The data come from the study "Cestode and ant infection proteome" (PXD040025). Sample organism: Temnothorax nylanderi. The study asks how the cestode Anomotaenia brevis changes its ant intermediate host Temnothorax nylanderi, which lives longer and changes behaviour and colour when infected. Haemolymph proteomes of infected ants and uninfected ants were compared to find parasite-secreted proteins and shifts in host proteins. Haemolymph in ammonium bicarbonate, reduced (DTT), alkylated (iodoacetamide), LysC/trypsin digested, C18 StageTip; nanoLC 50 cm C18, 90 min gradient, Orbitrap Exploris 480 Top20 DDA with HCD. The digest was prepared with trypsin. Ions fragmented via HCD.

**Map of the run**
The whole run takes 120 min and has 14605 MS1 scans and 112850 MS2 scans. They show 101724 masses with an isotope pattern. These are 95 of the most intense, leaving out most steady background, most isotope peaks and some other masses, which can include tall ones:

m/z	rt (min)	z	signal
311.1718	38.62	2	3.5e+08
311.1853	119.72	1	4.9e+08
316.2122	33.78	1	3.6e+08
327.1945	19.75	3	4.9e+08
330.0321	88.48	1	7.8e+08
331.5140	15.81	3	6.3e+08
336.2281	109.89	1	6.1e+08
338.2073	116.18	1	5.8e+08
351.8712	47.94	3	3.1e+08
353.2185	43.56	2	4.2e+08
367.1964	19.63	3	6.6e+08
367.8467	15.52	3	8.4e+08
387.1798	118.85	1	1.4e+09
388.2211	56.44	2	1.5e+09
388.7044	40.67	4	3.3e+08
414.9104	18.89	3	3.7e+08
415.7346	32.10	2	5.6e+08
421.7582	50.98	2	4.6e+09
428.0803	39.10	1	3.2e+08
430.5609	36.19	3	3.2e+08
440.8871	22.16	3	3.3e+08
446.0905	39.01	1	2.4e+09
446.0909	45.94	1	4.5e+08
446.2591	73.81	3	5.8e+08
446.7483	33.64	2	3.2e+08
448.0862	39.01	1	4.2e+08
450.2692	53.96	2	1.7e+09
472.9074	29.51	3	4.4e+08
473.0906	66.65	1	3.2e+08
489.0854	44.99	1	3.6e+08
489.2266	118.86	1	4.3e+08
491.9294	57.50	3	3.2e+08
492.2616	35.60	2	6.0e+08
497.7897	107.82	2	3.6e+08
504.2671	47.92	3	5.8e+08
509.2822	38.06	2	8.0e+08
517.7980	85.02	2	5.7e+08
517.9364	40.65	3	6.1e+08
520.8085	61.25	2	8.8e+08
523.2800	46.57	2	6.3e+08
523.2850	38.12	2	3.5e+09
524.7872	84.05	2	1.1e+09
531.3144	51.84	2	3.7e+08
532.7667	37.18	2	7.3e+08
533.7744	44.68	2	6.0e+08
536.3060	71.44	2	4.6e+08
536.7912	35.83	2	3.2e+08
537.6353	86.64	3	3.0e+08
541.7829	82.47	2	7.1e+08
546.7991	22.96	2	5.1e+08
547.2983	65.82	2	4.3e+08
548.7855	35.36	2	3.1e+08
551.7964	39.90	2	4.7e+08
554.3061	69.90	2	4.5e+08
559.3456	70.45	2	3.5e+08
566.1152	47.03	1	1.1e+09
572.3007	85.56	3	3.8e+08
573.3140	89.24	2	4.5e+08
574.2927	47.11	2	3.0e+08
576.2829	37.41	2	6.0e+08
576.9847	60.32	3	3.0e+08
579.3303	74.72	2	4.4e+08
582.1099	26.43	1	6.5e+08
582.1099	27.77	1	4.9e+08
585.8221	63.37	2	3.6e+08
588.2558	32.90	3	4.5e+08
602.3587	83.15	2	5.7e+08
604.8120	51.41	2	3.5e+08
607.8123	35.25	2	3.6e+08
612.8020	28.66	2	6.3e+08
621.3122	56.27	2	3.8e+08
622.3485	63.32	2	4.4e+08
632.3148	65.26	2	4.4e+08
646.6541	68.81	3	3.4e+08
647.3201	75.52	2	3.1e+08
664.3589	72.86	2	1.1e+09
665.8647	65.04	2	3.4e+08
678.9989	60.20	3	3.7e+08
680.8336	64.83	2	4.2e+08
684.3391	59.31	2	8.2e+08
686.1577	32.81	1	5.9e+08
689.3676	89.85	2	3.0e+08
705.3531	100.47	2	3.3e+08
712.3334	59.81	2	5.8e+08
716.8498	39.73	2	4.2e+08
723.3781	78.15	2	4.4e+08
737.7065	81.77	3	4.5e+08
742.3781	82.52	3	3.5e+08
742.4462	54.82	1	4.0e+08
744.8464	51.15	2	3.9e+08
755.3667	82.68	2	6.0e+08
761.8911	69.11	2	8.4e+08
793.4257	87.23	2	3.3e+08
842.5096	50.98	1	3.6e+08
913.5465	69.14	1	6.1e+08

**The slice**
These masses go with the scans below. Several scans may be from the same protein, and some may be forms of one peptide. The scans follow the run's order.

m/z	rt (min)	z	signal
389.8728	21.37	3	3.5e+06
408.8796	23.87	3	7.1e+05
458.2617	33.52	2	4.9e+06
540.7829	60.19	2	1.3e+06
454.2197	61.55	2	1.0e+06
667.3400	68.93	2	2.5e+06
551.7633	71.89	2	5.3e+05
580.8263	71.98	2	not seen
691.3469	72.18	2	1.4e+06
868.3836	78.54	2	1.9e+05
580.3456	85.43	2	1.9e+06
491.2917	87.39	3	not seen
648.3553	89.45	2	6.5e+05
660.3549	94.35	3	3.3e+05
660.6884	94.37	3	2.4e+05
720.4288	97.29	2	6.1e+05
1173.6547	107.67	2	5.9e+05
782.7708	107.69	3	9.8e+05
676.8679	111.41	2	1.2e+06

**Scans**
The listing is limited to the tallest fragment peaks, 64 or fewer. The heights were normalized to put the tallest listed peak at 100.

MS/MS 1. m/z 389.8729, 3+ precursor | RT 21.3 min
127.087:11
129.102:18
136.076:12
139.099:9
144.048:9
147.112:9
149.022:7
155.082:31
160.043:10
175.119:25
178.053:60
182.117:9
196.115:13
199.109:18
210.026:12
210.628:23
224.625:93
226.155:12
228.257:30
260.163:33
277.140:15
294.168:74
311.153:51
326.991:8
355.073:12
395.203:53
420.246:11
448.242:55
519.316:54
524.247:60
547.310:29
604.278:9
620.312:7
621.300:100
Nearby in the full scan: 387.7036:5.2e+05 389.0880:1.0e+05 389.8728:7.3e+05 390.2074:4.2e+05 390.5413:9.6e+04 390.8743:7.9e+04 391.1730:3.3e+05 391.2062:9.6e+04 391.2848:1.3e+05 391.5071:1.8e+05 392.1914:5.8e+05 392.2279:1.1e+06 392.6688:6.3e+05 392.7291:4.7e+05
Best hit: RHPGVPEGYR
Estimated probability: 99%
Also possible: none in contention
Protein: Multifunctional protein ADE2 (DBV15_04703, A0A4S2K867, Temnothorax longispinosus)
Peak identities:
621.300 y5+
224.625 b4++
294.168 b2+
524.247 y4+
448.242 b4+
519.316 a5+
395.203 y3+
311.153 y5++
155.082 internal PG
547.310 b5+
175.119 y1+
277.140 b2-NH3+
196.115 b3++
136.076 Y immonium
127.087 internal PG-CO
420.246 a4+
604.278 y5-NH3+

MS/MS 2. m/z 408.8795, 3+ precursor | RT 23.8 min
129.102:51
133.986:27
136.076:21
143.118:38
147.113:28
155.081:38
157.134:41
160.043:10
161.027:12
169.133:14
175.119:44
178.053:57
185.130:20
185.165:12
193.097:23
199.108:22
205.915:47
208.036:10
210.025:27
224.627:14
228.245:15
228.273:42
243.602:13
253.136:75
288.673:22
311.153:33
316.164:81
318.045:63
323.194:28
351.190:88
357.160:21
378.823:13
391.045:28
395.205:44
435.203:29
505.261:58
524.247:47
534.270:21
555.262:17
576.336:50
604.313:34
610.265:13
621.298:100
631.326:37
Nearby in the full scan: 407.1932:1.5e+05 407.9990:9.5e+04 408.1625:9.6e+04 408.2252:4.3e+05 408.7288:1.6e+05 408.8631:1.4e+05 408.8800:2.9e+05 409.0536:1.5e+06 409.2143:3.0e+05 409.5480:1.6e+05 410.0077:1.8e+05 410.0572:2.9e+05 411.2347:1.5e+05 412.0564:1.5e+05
Against scan 1, this peptide measures about 57.02 Da heavier. Recurring here: scan 1's y1+, y3+, y4+, y5+ and y5++. Shifted by that mass, divided by the ion's charge: that scan's b2+ to 351.190, b3++ to 224.627, b4+ to 505.261, b4++ to 253.136.
Best hit: [Carbamidomethyl]-RHPGVPEGYR
Estimated probability: 55%
Also possible: RH[Carbamidomethyl]PGVPEGYR 20%; something else 25%
Localization is not certain.
Protein: Multifunctional protein ADE2 (DBV15_04703, A0A4S2K867, Temnothorax longispinosus), if the peptide is right
Peak identities, assuming the first:
621.298 y5+
351.190 b2+
253.136 b4++
505.261 b4+
524.247 y4+
175.119 y1+
395.205 y3+
311.153 y5++
323.194 a2+
136.076 Y immonium
224.627 b3++

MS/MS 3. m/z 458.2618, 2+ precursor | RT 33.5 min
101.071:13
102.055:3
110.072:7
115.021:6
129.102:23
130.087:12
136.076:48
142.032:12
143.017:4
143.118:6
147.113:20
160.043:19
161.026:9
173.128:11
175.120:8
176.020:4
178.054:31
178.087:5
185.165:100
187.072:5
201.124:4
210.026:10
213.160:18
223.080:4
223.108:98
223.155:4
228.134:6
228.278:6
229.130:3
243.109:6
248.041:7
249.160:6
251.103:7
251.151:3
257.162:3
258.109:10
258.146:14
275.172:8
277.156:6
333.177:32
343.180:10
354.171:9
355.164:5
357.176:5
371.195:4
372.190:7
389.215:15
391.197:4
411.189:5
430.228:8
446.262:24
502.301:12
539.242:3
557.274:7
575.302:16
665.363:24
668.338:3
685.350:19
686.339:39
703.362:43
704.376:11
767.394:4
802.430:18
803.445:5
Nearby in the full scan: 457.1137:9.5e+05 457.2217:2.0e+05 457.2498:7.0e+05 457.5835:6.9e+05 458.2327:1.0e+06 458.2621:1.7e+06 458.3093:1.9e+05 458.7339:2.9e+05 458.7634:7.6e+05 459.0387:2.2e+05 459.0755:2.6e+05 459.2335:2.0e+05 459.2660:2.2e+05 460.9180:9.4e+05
Best hit: LVQEIGEK
Estimated probability: 99%
Also possible: none in contention
Protein: Digestive cysteine proteinase 1 isoform X1 (LOC112465100, A0A6J1R5X2, Temnothorax curvispinosus)
Peak identities:
185.165 a2+
703.362 y6+
686.339 y6-NH3+
333.177 y3+
446.262 y4+
129.102 y1-H2O+
147.113 y1+
685.350 y6-H2O+
213.160 b2+
802.430 y7+
575.302 y5+
258.146 y2-H2O+
101.071 Q immonium
130.087 y1-NH3+
258.109 internal QE
343.180 y6-H2O++
228.134 internal VQ
187.072 internal GE
357.176 internal VQE
371.195 internal QEI
102.055 E immonium

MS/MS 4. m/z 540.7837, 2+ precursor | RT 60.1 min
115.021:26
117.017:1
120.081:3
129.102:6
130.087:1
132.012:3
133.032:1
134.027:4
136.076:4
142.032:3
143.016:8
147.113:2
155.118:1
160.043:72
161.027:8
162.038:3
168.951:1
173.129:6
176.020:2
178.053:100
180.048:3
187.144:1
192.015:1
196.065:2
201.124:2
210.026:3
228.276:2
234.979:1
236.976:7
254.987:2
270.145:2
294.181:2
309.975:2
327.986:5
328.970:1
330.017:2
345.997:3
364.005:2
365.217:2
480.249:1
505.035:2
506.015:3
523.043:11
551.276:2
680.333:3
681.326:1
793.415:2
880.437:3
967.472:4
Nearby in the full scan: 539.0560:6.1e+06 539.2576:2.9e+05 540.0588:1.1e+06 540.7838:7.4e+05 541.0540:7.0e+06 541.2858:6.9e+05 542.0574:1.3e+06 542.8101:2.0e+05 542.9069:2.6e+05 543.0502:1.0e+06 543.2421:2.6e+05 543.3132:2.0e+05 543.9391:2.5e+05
Best hit: ISSIEADAFK
Estimated probability: 90%
Also possible: none in contention
Protein: Chondroadherin-like protein (LOC112457364, A0A6J1Q1U6, Temnothorax curvispinosus)
Peak identities:
173.129 a2+
129.102 y1-H2O+
967.472 y9+
680.333 y6+
880.437 y8+
120.081 F immonium
201.124 b2+
147.113 y1+
793.415 y7+
270.145 b3-H2O+
551.276 y5+
365.217 y3+
294.181 y2+
130.087 y1-NH3+
480.249 y4+

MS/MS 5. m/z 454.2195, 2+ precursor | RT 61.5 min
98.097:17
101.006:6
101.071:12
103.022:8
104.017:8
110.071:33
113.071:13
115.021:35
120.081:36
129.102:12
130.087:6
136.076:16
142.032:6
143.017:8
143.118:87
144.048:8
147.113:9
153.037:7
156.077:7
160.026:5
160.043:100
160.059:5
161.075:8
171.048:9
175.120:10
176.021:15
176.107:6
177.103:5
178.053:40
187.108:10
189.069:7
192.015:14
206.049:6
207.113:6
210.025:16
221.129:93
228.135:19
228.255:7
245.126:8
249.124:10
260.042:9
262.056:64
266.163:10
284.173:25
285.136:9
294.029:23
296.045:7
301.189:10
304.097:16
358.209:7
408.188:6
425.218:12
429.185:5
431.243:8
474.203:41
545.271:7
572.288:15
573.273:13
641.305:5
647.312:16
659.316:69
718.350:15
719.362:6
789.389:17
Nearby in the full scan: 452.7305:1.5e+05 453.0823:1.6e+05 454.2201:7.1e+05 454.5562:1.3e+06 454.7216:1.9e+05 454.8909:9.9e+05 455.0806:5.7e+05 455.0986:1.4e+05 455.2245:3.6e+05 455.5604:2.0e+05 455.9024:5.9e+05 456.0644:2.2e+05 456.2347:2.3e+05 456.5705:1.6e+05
Best hit: TFSFYSR
Estimated probability: 95%
Also possible: none in contention
Protein: Digestive cysteine proteinase 1 isoform X1 (LOC112465100, A0A6J1R5X2, Temnothorax curvispinosus)
Peak identities:
221.129 a2+
659.316 y5+
120.081 F immonium
136.076 Y immonium
572.288 y4+
425.218 y3+
175.120 y1+
249.124 b2+
245.126 y2-NH3+
408.188 y3-NH3+
641.305 y5-H2O+

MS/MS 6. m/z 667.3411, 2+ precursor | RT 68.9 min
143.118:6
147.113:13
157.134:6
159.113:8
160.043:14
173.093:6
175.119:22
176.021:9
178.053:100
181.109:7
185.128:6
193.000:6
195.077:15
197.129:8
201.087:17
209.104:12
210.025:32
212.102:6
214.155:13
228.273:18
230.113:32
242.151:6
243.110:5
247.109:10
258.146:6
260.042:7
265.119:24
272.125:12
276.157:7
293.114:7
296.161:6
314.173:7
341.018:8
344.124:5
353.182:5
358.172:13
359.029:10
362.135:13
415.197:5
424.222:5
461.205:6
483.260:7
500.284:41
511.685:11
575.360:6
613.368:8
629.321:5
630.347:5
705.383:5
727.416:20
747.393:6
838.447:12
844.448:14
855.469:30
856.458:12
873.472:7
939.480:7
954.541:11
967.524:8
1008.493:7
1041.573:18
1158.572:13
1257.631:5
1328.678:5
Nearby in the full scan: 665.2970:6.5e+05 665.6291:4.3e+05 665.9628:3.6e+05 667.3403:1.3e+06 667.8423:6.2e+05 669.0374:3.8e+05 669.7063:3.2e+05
Best hit: EYSVQNIPLDR
Estimated probability: 99%
Also possible: none in contention
Protein: Chondroadherin-like protein (LOC112457364, A0A6J1Q1U6, Temnothorax curvispinosus)
Peak identities:
500.284 y4+
855.469 y7+
265.119 a2+
175.119 y1+
727.416 y6+
1041.573 y9+
362.135 b3-H2O+
838.447 y7-NH3+
954.541 y8+
613.368 y5+
293.114 b2+
483.260 y4-NH3+
461.205 b4-H2O+

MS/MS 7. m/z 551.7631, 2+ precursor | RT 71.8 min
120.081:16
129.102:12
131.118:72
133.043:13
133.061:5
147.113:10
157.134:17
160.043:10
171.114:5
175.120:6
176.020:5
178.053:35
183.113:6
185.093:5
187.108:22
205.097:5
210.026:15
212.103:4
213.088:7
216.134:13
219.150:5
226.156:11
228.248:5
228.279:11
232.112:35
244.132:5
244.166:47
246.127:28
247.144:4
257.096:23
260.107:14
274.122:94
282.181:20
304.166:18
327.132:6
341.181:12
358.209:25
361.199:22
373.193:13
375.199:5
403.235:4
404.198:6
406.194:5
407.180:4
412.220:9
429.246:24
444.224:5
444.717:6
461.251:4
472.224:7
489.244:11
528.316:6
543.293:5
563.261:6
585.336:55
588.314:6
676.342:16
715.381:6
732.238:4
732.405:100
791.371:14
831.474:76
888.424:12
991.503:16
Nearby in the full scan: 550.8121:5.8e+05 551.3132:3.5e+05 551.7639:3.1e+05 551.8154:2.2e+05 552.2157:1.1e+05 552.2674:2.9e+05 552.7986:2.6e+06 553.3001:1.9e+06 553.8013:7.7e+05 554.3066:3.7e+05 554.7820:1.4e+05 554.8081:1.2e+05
Best hit: DVPDSIDWR
Estimated probability: 90%
Also possible: none in contention
Protein: Digestive cysteine proteinase 1 isoform X1 (LOC112465100, A0A6J1R5X2, Temnothorax curvispinosus)
Peak identities:
187.108 a2+
361.199 y2+
676.342 y5+
791.371 y6+
888.424 y7+
444.717 y7++
175.120 y1+

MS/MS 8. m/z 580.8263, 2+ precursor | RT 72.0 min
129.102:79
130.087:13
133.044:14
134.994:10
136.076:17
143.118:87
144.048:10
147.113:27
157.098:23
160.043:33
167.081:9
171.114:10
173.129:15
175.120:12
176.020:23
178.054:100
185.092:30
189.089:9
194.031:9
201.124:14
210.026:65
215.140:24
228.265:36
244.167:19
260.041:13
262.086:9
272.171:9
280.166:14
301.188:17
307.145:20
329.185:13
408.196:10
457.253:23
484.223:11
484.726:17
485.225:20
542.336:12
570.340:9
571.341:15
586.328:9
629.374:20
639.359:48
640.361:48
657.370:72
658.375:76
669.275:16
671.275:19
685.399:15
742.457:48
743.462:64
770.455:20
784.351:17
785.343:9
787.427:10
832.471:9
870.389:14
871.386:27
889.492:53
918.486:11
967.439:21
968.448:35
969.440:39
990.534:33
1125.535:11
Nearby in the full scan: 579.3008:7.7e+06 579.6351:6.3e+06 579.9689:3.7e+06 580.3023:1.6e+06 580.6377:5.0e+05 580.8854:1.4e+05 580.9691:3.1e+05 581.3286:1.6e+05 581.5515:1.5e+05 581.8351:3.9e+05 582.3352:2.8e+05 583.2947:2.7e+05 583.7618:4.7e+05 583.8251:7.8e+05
Best hit: [Carbamidomethyl]-ITGFVNVTPR
Estimated probability: 75%
Also possible: something else 25%
Protein: Digestive cysteine proteinase 1 isoform X1 (LOC112465100, A0A6J1R5X2, Temnothorax curvispinosus), if the peptide is right
Peak identities:
143.118 a1+
889.492 b8+
990.534 y9+
244.167 a2+
301.188 a3+
685.399 y6+
329.185 b3+
175.120 y1+
171.114 b1+
832.471 y7+
586.328 y5+
272.171 y2+

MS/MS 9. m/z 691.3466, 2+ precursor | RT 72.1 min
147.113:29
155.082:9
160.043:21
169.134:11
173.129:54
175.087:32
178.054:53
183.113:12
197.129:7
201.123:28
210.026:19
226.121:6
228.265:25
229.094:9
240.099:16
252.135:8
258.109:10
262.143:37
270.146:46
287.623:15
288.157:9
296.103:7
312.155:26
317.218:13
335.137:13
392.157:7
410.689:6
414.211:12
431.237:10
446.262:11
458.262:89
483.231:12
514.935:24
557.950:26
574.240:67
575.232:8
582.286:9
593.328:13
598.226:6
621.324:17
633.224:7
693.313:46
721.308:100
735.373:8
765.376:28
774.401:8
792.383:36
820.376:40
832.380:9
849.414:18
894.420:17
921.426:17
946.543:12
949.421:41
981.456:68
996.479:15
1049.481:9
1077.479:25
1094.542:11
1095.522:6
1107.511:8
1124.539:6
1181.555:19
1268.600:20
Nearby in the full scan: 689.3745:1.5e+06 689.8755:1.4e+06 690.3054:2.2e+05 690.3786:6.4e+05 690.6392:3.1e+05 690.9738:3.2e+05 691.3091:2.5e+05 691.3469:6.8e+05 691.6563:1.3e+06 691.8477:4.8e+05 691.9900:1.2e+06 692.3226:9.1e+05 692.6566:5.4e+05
Best hit: ISSISEGDFEGLK
Estimated probability: 99%
Also possible: none in contention
Protein: Chondroadherin-like protein (LOC112457364, A0A6J1Q1U6, Temnothorax curvispinosus)
Peak identities:
981.456 y9+
173.129 a2+
270.146 b3-H2O+
147.113 y1+
201.123 b2+
765.376 y7+
1268.600 y12+
894.420 y8+
317.218 y3+
593.328 y5+
183.113 b2-H2O+
446.262 y4+
1094.542 y10+
288.157 b3+
582.286 y11-H2O++

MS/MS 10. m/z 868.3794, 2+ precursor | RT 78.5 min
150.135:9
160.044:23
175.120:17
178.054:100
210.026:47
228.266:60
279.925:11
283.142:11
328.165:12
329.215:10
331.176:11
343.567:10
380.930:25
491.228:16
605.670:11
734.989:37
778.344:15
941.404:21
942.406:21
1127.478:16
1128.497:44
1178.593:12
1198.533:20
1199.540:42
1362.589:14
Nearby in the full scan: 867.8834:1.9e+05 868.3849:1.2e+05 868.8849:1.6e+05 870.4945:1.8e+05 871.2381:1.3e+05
Best hit: EPFYAWYNGNSGSSR via the M+1 peak
Estimated probability: 90%
Also possible: none in contention
Protein: Digestive cysteine proteinase 1 isoform X1 (LOC112465100, A0A6J1R5X2, Temnothorax curvispinosus)
Peak identities:
1128.497 b9+
1199.540 y11+ M+1
942.406 y9+ M+1
941.404 y9+
1198.533 y11+
175.120 y1+
1127.478 y10+
778.344 y8+
331.176 y3-H2O+

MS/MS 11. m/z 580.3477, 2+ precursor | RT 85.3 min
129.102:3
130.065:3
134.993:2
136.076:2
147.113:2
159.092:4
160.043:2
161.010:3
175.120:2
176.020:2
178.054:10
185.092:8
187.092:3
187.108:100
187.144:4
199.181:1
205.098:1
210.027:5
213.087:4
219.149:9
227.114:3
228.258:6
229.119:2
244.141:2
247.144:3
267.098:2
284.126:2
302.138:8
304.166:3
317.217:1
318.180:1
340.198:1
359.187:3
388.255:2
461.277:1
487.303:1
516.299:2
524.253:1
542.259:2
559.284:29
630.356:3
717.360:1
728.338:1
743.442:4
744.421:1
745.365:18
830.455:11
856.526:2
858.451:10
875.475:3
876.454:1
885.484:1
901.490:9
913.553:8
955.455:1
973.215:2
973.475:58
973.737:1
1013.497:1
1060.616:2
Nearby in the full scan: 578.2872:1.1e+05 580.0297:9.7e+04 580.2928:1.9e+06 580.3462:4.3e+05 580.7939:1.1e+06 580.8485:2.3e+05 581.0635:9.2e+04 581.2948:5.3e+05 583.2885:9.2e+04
Best hit: VFGLLNQAGIK
Estimated probability: 90%
Also possible: none in contention
Protein: Multifunctional protein ADE2 (DBV15_04703, A0A4S2K867, Temnothorax longispinosus)
Peak identities:
219.149 a2+
913.553 y9+
743.442 y7+
630.356 y6+
304.166 b3+
129.102 y1-H2O+
247.144 b2+
147.113 y1+
1060.616 y10+
388.255 y4+
856.526 y8+
317.217 y3+

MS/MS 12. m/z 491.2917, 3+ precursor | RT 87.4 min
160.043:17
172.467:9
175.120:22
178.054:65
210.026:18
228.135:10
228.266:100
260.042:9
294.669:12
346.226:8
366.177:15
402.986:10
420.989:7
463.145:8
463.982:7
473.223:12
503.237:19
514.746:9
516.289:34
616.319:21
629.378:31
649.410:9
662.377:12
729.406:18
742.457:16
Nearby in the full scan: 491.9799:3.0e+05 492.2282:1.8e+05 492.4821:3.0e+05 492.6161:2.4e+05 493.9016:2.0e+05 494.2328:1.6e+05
Best hit: DLHHLLILNLNR via the M+1 peak
Estimated probability: 99%
Also possible: none in contention
Protein: Chondroadherin-like protein (LOC112457364, A0A6J1Q1U6, Temnothorax curvispinosus)
Peak identities:
516.289 y4+
629.378 y5+
175.120 y1+
616.319 b5+
503.237 b4+
729.406 b6+
742.457 y6+
366.177 b3+

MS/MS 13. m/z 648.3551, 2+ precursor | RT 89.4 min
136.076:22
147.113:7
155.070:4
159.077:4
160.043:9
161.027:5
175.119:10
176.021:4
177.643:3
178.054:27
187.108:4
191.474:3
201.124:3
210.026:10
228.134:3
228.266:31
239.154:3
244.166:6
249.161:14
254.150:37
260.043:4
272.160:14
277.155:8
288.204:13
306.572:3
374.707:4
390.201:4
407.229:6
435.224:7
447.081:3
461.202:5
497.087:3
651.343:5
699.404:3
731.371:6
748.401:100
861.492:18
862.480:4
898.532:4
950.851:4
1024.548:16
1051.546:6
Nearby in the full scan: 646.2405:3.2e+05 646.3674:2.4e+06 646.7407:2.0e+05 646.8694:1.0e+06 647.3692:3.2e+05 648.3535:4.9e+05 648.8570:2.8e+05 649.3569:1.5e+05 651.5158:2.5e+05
Best hit: GTLYIPYAEIR
Estimated probability: 99%
Also possible: none in contention
Protein: Digestive cysteine proteinase 1 isoform X1 (LOC112465100, A0A6J1R5X2, Temnothorax curvispinosus)
Peak identities:
748.401 y6+
254.150 b3-H2O+
136.076 Y immonium
861.492 y7+
1024.548 y8+
272.160 b3+
249.161 internal LY-CO
288.204 y2+
175.119 y1+
277.155 internal LY
435.224 b4+
244.166 a3+
407.229 a4+
731.371 y6-NH3+
461.202 internal PYAE
651.343 y5+
374.707 y6++
159.077 b2+

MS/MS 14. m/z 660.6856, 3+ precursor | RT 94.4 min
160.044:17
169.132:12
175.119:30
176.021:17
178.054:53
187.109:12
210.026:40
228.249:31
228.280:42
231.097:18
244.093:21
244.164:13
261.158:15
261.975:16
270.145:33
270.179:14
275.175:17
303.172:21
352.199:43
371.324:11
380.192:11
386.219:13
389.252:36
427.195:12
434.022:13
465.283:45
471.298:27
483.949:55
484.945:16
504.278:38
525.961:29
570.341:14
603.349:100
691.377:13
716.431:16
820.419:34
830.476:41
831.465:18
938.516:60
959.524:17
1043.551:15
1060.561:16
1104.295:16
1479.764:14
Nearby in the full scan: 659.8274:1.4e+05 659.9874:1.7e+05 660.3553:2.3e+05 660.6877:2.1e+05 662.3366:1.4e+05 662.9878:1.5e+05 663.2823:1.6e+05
Best hit: LTHIPEEVTENIVDTLR via the M+1 peak
Estimated probability: 99%
Also possible: none in contention
Protein: Chondroadherin-like protein (LOC112457364, A0A6J1Q1U6, Temnothorax curvispinosus)
Peak identities:
603.349 y5+
465.283 b4+
352.199 b3+
830.476 y7+
504.278 y4+
389.252 y3+
820.419 b7+
175.119 y1+
959.524 y8+
716.431 y6+
1060.561 y9+
691.377 b6+

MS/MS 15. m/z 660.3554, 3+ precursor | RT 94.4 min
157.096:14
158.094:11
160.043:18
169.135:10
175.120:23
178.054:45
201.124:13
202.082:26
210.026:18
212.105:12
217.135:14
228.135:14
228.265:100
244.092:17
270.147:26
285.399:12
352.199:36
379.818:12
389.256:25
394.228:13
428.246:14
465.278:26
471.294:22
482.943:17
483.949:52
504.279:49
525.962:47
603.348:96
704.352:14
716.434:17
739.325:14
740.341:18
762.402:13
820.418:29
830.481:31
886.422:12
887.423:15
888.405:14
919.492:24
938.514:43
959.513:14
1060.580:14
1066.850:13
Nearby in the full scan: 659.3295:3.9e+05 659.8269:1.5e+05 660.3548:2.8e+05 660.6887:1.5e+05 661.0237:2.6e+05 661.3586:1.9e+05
Best hit: LTHIPEEVTENIVDTLR
Estimated probability: 99%
Also possible: none in contention
Protein: Chondroadherin-like protein (LOC112457364, A0A6J1Q1U6, Temnothorax curvispinosus)
Peak identities:
603.348 y5+
504.279 y4+
352.199 b3+
830.481 y7+
820.418 b7+
465.278 b4+
389.256 y3+
919.492 b8+
175.120 y1+
716.434 y6+
959.513 y8+
1060.580 y9+
158.094 y1-NH3+

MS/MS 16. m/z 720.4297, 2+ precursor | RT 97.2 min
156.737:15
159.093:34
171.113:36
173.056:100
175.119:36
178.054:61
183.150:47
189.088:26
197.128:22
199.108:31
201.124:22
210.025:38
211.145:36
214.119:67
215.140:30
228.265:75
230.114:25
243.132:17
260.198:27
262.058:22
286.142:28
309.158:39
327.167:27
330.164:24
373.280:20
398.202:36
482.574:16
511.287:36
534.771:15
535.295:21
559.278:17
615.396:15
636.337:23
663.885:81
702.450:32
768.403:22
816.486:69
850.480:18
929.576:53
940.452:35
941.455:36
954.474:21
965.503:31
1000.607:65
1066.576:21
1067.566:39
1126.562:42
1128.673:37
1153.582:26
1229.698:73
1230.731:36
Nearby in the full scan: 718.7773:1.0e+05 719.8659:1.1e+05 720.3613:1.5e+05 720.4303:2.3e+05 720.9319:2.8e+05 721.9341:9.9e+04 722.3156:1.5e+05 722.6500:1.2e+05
Best hit: IPTQALNSLELLK
Estimated probability: 99%
Also possible: none in contention
Protein: Chondroadherin-like protein (LOC112457364, A0A6J1Q1U6, Temnothorax curvispinosus)
Peak identities:
663.885 y12++
1229.698 y11+
816.486 y7+
1000.607 y9+
929.576 y8+
183.150 a2+
309.158 internal PTQ-H2O
1067.566 b10+
1128.673 y10+
398.202 internal PTQA
511.287 b5+
211.145 b2+
702.450 y6+
327.167 internal PTQ
260.198 y2+
330.164 internal SLE
373.280 y3+
615.396 y5+

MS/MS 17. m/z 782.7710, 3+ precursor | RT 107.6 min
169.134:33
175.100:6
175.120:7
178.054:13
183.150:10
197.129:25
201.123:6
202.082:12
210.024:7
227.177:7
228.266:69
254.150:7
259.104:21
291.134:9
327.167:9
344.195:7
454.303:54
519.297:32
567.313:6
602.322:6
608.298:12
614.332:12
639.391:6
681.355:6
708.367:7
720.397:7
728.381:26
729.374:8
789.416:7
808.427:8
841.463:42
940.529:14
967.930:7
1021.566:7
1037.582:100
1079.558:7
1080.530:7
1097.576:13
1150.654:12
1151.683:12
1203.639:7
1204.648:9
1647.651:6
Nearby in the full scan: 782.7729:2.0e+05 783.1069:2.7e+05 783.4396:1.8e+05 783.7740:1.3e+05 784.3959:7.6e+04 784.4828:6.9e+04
Best hit: SNGLGPVLSGNTVLPVINC[Carbamidomethyl]PPLK
Estimated probability: 90%
Also possible: none in contention
Protein: Multifunctional protein ADE2 (DBV15_04703, A0A4S2K867, Temnothorax longispinosus)
Peak identities:
1037.582 y9+
454.303 y4+
841.463 y7+
169.134 internal PV-CO
519.297 y9++
728.381 y6+
197.129 internal PV
259.104 b3+
940.529 y8+
1097.576 b12+
608.298 b7-NH3+
1150.654 y10+
614.332 y5+
202.082 b2+
808.427 b9-NH3+
1080.530 b12-NH3+
254.150 internal GPV
1079.558 b12-H2O+
720.397 b8-H2O+
201.123 internal LS

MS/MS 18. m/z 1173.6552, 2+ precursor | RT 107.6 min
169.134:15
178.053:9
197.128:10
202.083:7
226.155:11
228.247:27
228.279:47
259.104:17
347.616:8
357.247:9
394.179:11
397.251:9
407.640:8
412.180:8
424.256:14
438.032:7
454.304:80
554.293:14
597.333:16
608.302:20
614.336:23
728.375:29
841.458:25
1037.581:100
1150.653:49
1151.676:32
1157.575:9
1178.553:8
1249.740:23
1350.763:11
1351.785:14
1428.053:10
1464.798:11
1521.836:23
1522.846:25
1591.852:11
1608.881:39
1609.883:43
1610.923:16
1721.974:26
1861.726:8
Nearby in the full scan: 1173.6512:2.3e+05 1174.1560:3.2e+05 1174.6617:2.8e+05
Same neutral mass as scan 17, in a different charge state and at about the same time. Recurring here: that scan's b2+, b3+, y4+, y5+, y6+, y7+, y9+ and y10+.
Best hit: SNGLGPVLSGNTVLPVINC[Carbamidomethyl]PPLK
Estimated probability: 90%
Also possible: none in contention
Protein: Multifunctional protein ADE2 (DBV15_04703, A0A4S2K867, Temnothorax longispinosus)
Peak identities:
1037.581 y9+
454.304 y4+
1150.653 y10+
1609.883 y15+ M+1
1608.881 y15+
728.375 y6+
1721.974 y16+
841.458 y7+
1522.846 y14+ M+1
1521.836 y14+
614.336 y5+
1249.740 y11+
608.302 b7-NH3+
259.104 b3+
169.134 internal PV-CO
424.256 internal PVIN
1350.763 y12+
1464.798 y13+
1591.852 y15-NH3+
197.128 internal PV
357.247 y3+
412.180 b5-NH3+
202.083 b2+

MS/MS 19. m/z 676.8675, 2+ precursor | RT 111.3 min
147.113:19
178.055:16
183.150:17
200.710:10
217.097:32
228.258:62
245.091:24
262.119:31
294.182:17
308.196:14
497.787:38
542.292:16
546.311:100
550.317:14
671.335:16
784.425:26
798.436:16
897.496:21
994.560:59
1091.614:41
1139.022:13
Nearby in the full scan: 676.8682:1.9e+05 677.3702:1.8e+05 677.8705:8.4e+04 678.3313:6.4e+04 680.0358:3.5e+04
Best hit: FNPPLLETFFK
Estimated probability: 99%
Also possible: none in contention
Protein: Multifunctional protein ADE2 (DBV15_04703, A0A4S2K867, Temnothorax longispinosus)
Peak identities:
546.311 y9++
994.560 y8+
1091.614 y9+
497.787 y8++
262.119 b2+
784.425 y6+
245.091 b2-NH3+
147.113 y1+
294.182 y2+
542.292 y4+
671.335 y5+
308.196 internal PPL

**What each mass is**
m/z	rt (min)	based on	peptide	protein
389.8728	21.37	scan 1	RHPGVPEGYR	Multifunctional protein ADE2 (A0A4S2K867)
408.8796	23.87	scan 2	[Carbamidomethyl]-RHPGVPEGYR (uncertain)	Multifunctional protein ADE2 (A0A4S2K867), if the peptide is right
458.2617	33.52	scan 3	LVQEIGEK	Digestive cysteine proteinase 1 isoform X1 (A0A6J1R5X2)
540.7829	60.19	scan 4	ISSIEADAFK	Chondroadherin-like protein (A0A6J1Q1U6)
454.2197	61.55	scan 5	TFSFYSR	Digestive cysteine proteinase 1 isoform X1 (A0A6J1R5X2)
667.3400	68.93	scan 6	EYSVQNIPLDR	Chondroadherin-like protein (A0A6J1Q1U6)
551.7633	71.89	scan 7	DVPDSIDWR	Digestive cysteine proteinase 1 isoform X1 (A0A6J1R5X2)
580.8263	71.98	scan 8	[Carbamidomethyl]-ITGFVNVTPR (uncertain)	Digestive cysteine proteinase 1 isoform X1 (A0A6J1R5X2), if the peptide is right
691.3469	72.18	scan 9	ISSISEGDFEGLK	Chondroadherin-like protein (A0A6J1Q1U6)
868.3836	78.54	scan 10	EPFYAWYNGNSGSSR via the M+1 peak	Digestive cysteine proteinase 1 isoform X1 (A0A6J1R5X2)
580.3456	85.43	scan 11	VFGLLNQAGIK	Multifunctional protein ADE2 (A0A4S2K867)
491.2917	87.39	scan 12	DLHHLLILNLNR via the M+1 peak	Chondroadherin-like protein (A0A6J1Q1U6)
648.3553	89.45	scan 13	GTLYIPYAEIR	Digestive cysteine proteinase 1 isoform X1 (A0A6J1R5X2)
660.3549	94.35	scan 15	LTHIPEEVTENIVDTLR	Chondroadherin-like protein (A0A6J1Q1U6)
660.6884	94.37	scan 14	LTHIPEEVTENIVDTLR via the M+1 peak	Chondroadherin-like protein (A0A6J1Q1U6)
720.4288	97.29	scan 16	IPTQALNSLELLK	Chondroadherin-like protein (A0A6J1Q1U6)
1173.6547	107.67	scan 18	SNGLGPVLSGNTVLPVINC[Carbamidomethyl]PPLK	Multifunctional protein ADE2 (A0A4S2K867)
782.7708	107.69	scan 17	SNGLGPVLSGNTVLPVINC[Carbamidomethyl]PPLK	Multifunctional protein ADE2 (A0A4S2K867)
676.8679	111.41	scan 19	FNPPLLETFFK	Multifunctional protein ADE2 (A0A4S2K867)

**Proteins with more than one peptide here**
- Scans 1, 11, 17, 18 and 19: 4 peptides of Multifunctional protein ADE2 (DBV15_04703, A0A4S2K867, Temnothorax longispinosus). These scans cover residues 68-78, 115-135 and 334-356 of its 424 residues. Scan 2 may belong here too.
- Scans 3, 5, 7, 10 and 13: 5 peptides of Digestive cysteine proteinase 1 isoform X1 (LOC112465100, A0A6J1R5X2, Temnothorax curvispinosus). These scans cover residues 45-70, 150-157, 341-349 and 485-491 of its 560 residues. Scan 8 may belong here too.
- Scans 4, 6, 9, 12, 14, 15 and 16: 6 peptides of Chondroadherin-like protein (LOC112457364, A0A6J1Q1U6, Temnothorax curvispinosus). These scans cover residues 145-156, 183-192, 212-224, 233-245, 379-395 and 443-453 of its 488 residues.